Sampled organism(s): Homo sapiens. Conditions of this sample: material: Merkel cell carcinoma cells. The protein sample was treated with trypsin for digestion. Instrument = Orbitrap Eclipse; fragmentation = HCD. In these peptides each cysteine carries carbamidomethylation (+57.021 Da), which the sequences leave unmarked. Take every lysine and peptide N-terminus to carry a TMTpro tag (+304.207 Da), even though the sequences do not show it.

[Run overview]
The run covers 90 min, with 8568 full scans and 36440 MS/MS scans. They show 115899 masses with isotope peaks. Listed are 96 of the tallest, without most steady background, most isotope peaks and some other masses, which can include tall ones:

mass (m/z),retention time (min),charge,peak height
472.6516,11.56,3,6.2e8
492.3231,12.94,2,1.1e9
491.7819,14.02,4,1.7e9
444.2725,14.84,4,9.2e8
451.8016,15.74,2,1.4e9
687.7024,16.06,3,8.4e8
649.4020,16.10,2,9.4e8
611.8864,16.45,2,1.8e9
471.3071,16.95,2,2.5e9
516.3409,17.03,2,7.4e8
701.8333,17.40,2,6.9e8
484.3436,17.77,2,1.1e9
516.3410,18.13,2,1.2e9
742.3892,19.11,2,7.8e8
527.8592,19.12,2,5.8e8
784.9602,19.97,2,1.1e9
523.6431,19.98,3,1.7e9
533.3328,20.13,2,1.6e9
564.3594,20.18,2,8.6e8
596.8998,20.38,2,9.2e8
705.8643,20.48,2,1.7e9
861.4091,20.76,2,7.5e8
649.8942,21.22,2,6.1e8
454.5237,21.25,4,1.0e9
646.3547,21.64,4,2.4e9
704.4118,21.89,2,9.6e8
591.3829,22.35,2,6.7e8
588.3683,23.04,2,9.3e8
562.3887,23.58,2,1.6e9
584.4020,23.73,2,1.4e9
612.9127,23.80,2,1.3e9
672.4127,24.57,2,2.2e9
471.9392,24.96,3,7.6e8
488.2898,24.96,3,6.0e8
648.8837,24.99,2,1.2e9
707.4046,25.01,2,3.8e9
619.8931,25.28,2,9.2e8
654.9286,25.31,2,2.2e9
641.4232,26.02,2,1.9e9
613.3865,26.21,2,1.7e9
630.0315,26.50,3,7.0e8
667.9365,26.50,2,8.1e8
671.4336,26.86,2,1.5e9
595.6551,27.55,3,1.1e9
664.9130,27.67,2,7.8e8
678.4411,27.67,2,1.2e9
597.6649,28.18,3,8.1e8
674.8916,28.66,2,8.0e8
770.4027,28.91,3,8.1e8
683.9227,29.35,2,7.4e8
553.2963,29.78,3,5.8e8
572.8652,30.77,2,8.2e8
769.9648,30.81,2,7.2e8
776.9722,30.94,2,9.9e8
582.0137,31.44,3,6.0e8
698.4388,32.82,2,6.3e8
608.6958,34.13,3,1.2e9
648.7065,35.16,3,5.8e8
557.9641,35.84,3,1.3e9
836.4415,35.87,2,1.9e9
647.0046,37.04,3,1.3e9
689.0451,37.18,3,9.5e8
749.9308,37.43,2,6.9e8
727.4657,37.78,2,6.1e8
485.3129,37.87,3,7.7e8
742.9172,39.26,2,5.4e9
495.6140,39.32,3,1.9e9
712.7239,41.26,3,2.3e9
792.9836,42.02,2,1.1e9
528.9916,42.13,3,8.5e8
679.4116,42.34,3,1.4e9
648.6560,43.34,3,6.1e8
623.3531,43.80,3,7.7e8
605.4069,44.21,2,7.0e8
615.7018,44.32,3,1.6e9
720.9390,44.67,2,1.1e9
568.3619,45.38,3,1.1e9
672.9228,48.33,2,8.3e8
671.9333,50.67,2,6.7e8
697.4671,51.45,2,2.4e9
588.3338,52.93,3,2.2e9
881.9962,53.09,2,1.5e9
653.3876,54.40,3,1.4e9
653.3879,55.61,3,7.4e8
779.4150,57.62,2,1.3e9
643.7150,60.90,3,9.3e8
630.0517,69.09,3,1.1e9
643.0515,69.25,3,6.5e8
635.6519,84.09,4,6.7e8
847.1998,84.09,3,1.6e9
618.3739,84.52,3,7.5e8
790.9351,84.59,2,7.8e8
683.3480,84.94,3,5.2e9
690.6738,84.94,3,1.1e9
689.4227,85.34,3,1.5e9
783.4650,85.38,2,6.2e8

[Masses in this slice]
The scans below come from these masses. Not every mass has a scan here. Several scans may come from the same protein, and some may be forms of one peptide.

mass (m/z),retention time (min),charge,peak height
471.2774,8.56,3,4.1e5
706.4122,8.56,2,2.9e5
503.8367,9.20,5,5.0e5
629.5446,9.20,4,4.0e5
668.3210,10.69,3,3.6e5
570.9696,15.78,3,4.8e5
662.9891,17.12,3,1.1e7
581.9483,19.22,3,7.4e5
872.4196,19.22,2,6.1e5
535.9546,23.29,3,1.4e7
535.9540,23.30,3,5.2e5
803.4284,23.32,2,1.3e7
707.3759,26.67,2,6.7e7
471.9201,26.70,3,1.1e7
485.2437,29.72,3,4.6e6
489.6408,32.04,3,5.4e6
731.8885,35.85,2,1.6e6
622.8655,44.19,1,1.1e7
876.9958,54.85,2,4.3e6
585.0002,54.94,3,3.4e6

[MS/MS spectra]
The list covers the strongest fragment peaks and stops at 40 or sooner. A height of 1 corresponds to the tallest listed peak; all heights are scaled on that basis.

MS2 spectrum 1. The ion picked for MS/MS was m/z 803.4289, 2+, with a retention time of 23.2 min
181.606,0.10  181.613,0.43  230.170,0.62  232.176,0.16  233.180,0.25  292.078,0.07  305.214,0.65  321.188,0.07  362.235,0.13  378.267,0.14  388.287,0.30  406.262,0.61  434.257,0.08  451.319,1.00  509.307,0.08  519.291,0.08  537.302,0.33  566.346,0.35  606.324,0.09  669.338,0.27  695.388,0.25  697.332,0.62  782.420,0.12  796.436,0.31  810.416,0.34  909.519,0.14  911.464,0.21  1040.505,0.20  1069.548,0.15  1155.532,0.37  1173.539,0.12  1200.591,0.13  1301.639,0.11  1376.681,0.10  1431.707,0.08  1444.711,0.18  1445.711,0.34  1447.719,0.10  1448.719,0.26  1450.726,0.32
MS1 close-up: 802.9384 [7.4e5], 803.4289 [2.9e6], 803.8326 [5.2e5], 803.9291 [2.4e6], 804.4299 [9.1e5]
Best candidate: TMCLTEDK (confident)
Annotation:
  451.32 y(1)
  305.21 intact tag
  697.33 b(3)
  406.26 b(1)
  1155.53 b(7)
  566.35 y(2)
  810.42 b(4)
  537.30 b(2)
  796.44 y(4)
  669.34 a(3)
  695.39 y(3)
  911.46 b(5)
  1040.51 b(6)
  1069.55 y(6)
  909.52 y(5)
  378.27 a(1)
  1200.59 y(7)
  782.42 a(4)
  519.29 b(2)-H2O
  509.31 a(2)
  292.08 int(MC)

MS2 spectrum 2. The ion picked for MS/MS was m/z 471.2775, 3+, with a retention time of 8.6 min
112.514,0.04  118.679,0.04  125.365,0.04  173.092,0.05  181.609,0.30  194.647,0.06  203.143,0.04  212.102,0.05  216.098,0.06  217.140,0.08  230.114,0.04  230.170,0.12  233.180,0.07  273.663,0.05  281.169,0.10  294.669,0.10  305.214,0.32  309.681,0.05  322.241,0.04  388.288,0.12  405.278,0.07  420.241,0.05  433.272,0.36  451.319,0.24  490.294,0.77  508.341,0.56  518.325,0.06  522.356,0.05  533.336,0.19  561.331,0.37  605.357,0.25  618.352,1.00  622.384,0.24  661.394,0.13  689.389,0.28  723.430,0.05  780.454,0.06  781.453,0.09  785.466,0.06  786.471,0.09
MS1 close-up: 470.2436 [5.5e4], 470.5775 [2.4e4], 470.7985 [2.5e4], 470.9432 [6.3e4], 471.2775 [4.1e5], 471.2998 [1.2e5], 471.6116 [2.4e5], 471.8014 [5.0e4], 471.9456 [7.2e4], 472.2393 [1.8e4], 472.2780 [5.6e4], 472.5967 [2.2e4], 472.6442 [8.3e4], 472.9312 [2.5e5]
Best candidate: QGAGATNGK (confident)
Annotation:
  618.35 b(4)
  490.29 b(2)
  508.34 y(2)
  561.33 b(3)
  433.27 b(1)
  305.21 intact tag
  689.39 b(5)
  605.36 y(3)-NH3
  622.38 y(3)
  451.32 y(1)
  533.34 a(3)
  661.39 a(5)
  405.28 a(1)
  216.10 int(TN)
  723.43 y(4)
  212.10 int(GAT-H2O)
  173.09 int(AT)
  230.11 int(GAT)

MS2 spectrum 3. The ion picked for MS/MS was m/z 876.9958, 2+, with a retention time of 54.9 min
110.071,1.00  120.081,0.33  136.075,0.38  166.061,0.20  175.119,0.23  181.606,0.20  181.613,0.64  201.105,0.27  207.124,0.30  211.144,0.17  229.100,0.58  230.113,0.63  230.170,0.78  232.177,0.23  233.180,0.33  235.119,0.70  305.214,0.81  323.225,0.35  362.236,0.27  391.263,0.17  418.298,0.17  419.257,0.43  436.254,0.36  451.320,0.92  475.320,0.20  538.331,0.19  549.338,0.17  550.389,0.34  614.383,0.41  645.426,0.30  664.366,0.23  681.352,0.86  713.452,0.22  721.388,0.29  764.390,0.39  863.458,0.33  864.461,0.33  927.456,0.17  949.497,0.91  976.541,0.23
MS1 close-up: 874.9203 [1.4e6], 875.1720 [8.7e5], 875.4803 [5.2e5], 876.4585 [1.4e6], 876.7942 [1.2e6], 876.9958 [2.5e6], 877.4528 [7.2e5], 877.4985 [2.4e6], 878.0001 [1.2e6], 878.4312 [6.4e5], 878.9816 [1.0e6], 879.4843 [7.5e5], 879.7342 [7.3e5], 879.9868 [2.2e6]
Best candidate: NFDM(+15.99)VIVYK (confident)
Annotation:
  451.32 y(1)
  681.35 b(3)
  305.21 intact tag
  419.26 b(1)
  614.38 y(2)
  764.39 b(4)-CH4SO
  136.08 imm Y
  864.46 b(5)-CH4SO isotope
  120.08 imm F
  863.46 b(5)-CH4SO
  976.54 b(6)-CH4SO
  713.45 y(3)
  538.33 a(2)
  927.46 b(5)
  391.26 a(1)

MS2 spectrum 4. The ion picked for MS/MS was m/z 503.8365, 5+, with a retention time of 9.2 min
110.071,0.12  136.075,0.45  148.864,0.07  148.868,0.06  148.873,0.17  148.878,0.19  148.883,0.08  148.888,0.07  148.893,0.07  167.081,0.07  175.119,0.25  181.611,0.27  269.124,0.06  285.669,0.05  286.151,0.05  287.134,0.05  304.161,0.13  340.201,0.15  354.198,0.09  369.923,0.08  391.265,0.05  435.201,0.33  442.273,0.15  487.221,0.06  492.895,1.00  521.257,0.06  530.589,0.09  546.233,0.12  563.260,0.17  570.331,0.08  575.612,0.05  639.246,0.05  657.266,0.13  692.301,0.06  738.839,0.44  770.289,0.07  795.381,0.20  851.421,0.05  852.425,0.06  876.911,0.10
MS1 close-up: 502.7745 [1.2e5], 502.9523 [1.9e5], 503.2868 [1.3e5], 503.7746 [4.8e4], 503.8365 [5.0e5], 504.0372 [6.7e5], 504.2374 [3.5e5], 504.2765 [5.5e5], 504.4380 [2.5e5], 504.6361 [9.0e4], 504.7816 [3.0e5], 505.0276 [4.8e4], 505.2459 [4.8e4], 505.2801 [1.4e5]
Best candidate: HQHMHDRDDLYAEQMER (confident)
Annotation:
  492.90 b(9)+++
  136.08 imm Y
  738.84 b(9)++
  435.20 y(3)
  175.12 y(1)
  795.38 b(10)++
  563.26 y(4)
  442.27 b(1)
  304.16 y(2)
  546.23 y(4)-NH3
  110.07 imm H
  876.91 b(11)++
  530.59 b(10)+++
  354.20 b(3)++
  570.33 b(2)
  692.30 y(5)
  285.67 b(2)++
  286.15 y(2)-H2O
  287.13 y(2)-NH3

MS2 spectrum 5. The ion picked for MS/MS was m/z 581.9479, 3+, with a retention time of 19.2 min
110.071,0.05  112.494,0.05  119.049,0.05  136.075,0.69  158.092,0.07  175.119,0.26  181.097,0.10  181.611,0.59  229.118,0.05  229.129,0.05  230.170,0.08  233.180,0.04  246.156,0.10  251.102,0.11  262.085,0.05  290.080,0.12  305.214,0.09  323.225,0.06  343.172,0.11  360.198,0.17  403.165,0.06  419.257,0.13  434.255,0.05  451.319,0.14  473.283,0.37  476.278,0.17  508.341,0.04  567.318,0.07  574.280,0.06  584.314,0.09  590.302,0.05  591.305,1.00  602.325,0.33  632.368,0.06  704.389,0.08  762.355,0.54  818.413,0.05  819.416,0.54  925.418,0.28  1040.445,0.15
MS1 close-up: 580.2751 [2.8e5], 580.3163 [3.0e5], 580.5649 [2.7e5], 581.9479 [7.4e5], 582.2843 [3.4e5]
Best candidate: NGDIDYCELNAR (confident)
Annotation:
  591.31 b(3)
  136.08 imm Y
  819.42 b(5)
  762.36 y(6)
  473.28 y(4)
  602.33 y(5)
  925.42 y(7)
  175.12 y(1)
  360.20 y(3)
  476.28 b(2)
  1040.45 y(8)
  419.26 b(1)
  290.08 int(CE)
  343.17 y(3)-NH3
  246.16 y(2)
  584.31 y(5)-H2O
  305.21 intact tag
  704.39 b(4)
  158.09 y(1)-NH3
  574.28 b(3)-NH3
  403.17 int(CEL)
  229.13 y(2)-NH3
  229.12 int(DI)
  262.09 int(CE-CO)

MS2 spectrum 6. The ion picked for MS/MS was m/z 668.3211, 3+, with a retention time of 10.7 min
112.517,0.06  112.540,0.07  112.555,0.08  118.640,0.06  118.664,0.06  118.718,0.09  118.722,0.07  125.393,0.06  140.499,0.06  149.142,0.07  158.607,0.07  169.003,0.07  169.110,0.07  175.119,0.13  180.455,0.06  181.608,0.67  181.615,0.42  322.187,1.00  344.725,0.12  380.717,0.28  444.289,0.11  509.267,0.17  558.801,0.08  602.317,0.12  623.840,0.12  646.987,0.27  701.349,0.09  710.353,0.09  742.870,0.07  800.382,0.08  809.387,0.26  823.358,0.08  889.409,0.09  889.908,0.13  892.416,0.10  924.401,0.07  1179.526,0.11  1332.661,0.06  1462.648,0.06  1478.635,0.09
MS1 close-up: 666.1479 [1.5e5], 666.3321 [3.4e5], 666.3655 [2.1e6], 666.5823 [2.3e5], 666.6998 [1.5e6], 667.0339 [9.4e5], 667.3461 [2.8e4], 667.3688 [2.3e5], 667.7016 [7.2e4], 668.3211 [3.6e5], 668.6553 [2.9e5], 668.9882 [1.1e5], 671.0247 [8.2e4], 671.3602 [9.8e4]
Best candidate: RPSDQEVSESM(+15.99)DFR (confident)
Annotation:
  322.19 y(2)
  380.72 b(4)++
  646.99 p-CH4SO+++
  509.27 b(6)++
  175.12 y(1)
  602.32 b(8)++
  1179.53 y(10)-CH4SO
  710.35 b(10)++
  701.35 b(10)-H2O++
  1478.64 y(13)-CH4SO
  558.80 b(7)++
  823.36 y(7)-CH4SO
  1332.66 b(9)

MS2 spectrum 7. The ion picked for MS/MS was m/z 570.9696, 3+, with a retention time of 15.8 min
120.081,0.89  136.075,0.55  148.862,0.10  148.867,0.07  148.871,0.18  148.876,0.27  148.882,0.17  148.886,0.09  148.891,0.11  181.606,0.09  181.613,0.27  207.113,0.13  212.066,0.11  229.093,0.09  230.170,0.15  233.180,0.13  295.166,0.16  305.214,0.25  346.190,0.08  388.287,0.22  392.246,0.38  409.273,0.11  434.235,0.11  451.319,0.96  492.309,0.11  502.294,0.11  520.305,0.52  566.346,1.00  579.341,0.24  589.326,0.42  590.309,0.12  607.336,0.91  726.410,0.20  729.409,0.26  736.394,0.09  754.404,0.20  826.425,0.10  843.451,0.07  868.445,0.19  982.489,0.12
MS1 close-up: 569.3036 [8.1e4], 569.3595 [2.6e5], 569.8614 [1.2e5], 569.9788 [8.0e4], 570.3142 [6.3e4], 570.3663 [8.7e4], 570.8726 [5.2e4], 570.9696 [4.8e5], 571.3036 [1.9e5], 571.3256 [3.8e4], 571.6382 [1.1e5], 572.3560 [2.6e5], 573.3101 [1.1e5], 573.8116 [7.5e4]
Best candidate: SQSFNNYDK (confident)
Annotation:
  566.35 y(2)
  451.32 y(1)
  607.34 b(3)
  120.08 imm F
  136.08 imm Y
  520.31 b(2)
  589.33 b(3)-H2O
  392.25 b(1)
  729.41 y(3)
  305.21 intact tag
  579.34 a(3)
  726.41 a(4)
  754.40 b(4)
  868.45 b(5)
  982.49 b(6)
  590.31 b(3)-NH3
  492.31 a(2)
  502.29 b(2)-H2O
  826.43 y(4)-NH3
  229.09 int(NN)
  736.39 b(4)-H2O
  843.45 y(4)

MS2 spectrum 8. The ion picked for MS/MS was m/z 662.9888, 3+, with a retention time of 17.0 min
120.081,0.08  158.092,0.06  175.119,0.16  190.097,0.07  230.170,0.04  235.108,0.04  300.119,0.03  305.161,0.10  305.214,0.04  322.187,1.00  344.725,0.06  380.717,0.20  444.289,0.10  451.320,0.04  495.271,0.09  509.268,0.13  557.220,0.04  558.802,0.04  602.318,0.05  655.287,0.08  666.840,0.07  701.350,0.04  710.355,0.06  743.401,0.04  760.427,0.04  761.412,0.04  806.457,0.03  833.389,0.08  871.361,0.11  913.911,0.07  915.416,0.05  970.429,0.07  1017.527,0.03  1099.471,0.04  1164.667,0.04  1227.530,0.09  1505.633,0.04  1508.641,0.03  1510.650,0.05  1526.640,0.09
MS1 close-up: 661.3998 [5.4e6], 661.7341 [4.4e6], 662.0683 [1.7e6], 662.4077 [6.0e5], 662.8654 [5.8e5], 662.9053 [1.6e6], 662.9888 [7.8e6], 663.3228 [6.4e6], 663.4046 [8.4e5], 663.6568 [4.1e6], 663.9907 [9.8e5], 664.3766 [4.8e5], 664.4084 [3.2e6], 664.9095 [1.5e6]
Compared with scan 6, the neutral mass is about 16.00 Da lighter. The peaks in common include scan 6's b(4)++, b(6)++, b(7)++, b(8)++, b(10)++, y(1) and y(2).
Best candidate: RPSDQEVSESMDFR (confident)
Annotation:
  322.19 y(2)
  380.72 b(4)++
  175.12 y(1)
  509.27 b(6)++
  871.36 y(7)
  305.16 y(2)-NH3
  1227.53 y(10)
  1526.64 y(13)
  120.08 imm F
  833.39 b(12)++
  655.29 y(5)
  970.43 y(8)
  666.84 b(9)++
  710.36 b(10)++
  158.09 y(1)-NH3
  602.32 b(8)++
  558.80 b(7)++
  743.40 b(4)-NH3
  1099.47 y(9)
  701.35 b(10)-H2O++
  760.43 b(4)
  557.22 int(PSDQE)
  305.21 intact tag
  1508.64 y(13)-H2O
  300.12 int(PSD)
  1017.53 b(6)

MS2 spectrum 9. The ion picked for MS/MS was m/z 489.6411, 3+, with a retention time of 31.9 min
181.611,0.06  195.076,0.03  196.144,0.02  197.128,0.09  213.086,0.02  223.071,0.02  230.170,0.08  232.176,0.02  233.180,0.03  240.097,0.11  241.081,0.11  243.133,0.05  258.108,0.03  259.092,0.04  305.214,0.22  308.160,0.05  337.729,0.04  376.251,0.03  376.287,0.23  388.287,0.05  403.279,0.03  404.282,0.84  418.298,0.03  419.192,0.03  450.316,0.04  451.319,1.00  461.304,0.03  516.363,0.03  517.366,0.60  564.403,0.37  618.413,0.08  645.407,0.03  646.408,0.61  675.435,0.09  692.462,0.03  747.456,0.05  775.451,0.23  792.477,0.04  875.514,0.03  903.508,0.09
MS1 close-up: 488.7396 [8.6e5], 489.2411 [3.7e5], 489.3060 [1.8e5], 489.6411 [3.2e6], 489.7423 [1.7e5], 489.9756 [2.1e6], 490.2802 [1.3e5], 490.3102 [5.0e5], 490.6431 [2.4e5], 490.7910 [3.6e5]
Best candidate: VLEEQLK (confident)
Annotation:
  451.32 y(1)
  404.28 b(1)
  646.41 b(3)
  517.37 b(2)
  564.40 y(2)
  775.45 b(4)
  376.29 a(1)
  305.21 intact tag
  240.10 int(EQ-H2O)
  241.08 int(EE-H2O)
  675.44 y(3)-NH3
  903.51 b(5)
  618.41 a(3)
  747.46 a(4)
  243.13 int(LE)
  259.09 int(EE)
  258.11 int(EQ)
  875.51 a(5)
  692.46 y(3)

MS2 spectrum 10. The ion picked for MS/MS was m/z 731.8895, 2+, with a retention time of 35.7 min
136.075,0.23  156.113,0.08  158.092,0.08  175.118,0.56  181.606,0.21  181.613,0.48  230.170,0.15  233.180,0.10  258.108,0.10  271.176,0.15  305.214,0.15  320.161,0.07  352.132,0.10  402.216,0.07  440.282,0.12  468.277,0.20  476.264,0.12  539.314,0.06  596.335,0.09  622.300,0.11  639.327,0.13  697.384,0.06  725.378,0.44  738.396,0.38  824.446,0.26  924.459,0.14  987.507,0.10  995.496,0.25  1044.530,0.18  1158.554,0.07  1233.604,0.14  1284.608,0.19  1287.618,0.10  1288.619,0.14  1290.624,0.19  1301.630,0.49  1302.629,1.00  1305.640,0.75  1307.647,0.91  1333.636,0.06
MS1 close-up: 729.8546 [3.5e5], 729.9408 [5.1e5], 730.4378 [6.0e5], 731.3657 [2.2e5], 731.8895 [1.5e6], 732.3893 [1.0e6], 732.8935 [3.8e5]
Best candidate: YAGEVYGMIR (confident)
Annotation:
  175.12 y(1)
  725.38 b(4)
  738.40 y(6)
  824.45 b(5)
  995.50 y(9)
  136.08 imm Y
  468.28 b(1)
  1044.53 b(7)
  271.18 y(2)-NH3
  305.21 intact tag
  924.46 y(8)
  639.33 y(5)
  476.26 y(4)
  440.28 a(1)
  622.30 y(5)-NH3
  352.13 int(YGM)
  258.11 int(AGE)
  987.51 b(6)
  596.34 b(3)
  158.09 y(1)-NH3
  402.22 y(3)-NH3
  320.16 int(VYG)
  539.31 b(2)
  697.38 a(4)

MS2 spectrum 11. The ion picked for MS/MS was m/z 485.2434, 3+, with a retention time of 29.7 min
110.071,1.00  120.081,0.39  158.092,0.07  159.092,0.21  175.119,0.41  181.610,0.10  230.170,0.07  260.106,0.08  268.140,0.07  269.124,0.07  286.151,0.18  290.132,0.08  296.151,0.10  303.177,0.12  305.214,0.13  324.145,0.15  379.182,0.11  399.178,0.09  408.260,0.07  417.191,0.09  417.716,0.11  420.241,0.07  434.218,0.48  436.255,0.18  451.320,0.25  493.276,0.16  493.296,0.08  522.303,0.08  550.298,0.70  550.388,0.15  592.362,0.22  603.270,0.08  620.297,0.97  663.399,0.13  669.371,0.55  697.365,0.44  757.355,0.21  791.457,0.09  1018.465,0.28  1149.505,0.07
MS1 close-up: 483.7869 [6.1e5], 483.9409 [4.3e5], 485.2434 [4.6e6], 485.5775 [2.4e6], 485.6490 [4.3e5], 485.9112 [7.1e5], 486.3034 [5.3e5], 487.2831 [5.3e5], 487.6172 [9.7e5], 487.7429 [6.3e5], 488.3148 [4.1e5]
Best candidate: MGGFHWMQR (confident)
Annotation:
  110.07 imm H
  620.30 y(4)
  550.30 b(3)
  669.37 a(4)
  434.22 y(3)
  697.37 b(4)
  175.12 y(1)
  120.08 imm F
  1018.47 y(8)
  757.36 y(5)
  159.09 imm W
  286.15 y(2)-NH3
  436.26 b(1)
  493.28 b(2)
  324.15 int(HW)
  305.21 intact tag
  303.18 y(2)
  417.72 b(5)++
  379.18 y(5)++
  296.15 int(HW-CO)
  417.19 y(3)-NH3
  399.18 int(GGFH)
  603.27 y(4)-NH3
  522.30 a(3)
  260.11 int(MQ)
  158.09 y(1)-NH3
  408.26 a(1)

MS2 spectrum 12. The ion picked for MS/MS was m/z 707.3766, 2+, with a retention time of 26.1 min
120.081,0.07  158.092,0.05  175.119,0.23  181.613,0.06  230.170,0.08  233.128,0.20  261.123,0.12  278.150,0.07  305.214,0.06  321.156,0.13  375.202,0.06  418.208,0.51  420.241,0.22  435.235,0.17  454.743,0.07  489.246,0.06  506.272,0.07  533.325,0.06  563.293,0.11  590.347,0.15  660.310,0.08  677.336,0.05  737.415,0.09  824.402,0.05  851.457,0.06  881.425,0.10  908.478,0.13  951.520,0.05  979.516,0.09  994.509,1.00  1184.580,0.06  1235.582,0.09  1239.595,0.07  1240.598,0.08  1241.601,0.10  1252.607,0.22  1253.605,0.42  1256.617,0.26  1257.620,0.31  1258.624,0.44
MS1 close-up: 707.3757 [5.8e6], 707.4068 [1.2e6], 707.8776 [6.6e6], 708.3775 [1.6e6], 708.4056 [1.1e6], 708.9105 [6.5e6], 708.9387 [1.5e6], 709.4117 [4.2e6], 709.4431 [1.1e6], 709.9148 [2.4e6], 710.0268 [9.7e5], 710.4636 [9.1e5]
Best candidate: DLGFNGAPYR (confident)
Annotation:
  994.51 y(9)
  418.21 y(3)-NH3
  175.12 y(1)
  420.24 b(1)
  233.13 int(PY-CO)
  435.24 y(3)
  590.35 b(3)
  321.16 y(2)-NH3
  908.48 b(6)
  261.12 int(PY)
  563.29 y(5)
  881.43 y(8)
  979.52 b(7)
  737.42 b(4)
  660.31 y(6)-NH3
  120.08 imm F
  506.27 y(4)
  489.25 y(4)-NH3
  305.21 intact tag
  851.46 b(5)
  533.33 b(2)
  824.40 y(7)
  677.34 y(6)
  951.52 a(7)
  158.09 y(1)-NH3

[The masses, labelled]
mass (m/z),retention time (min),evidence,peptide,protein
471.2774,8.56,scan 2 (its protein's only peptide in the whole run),QGAGATNGK,PCP4 (rests on one peptide)
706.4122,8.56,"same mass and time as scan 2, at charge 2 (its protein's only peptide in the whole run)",QGAGATNGK,PCP4 (rests on one peptide)
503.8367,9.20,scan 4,HQHMHDRDDLYAEQMER,SUPT16H
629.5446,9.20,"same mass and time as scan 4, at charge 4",HQHMHDRDDLYAEQMER,SUPT16H
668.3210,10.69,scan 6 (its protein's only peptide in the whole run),RPSDQEVSESM(+15.99)DFR,REL (rests on one peptide)
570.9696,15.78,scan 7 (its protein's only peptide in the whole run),SQSFNNYDK,NAV2 (rests on one peptide)
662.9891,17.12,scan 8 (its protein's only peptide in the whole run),RPSDQEVSESMDFR,REL (rests on one peptide)
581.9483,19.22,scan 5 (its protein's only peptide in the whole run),NGDIDYCELNAR,NRXN1 (rests on one peptide)
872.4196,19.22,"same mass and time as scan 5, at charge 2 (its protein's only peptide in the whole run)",NGDIDYCELNAR,NRXN1 (rests on one peptide)
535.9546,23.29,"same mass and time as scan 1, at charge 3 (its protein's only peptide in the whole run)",TMCLTEDK,ZC3HC1 (rests on one peptide)
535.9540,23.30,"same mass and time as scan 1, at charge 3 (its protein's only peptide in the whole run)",TMCLTEDK,ZC3HC1 (rests on one peptide)
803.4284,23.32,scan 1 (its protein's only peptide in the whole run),TMCLTEDK,ZC3HC1 (rests on one peptide)
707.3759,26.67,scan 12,DLGFNGAPYR,SUPT16H
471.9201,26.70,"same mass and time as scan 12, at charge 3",DLGFNGAPYR,SUPT16H
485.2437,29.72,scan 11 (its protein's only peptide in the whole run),MGGFHWMQR,TCEAL3 (or a close relative) (rests on one peptide)
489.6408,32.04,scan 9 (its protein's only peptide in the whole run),VLEEQLK,PHLDB3 (or a close relative) (rests on one peptide)
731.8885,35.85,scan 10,YAGEVYGMIR,PI4KA
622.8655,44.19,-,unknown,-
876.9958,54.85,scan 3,NFDM(+15.99)VIVYK,SUPT16H
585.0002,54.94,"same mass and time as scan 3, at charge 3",NFDM(+15.99)VIVYK,SUPT16H

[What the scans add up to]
- Scans 3, 4 and 12: 3 peptides of FACT complex subunit SPT16 (SUPT16H, Q9Y5B9). These scans cover residues 754-770, 803-812 and 854-862 of its 1047 residues.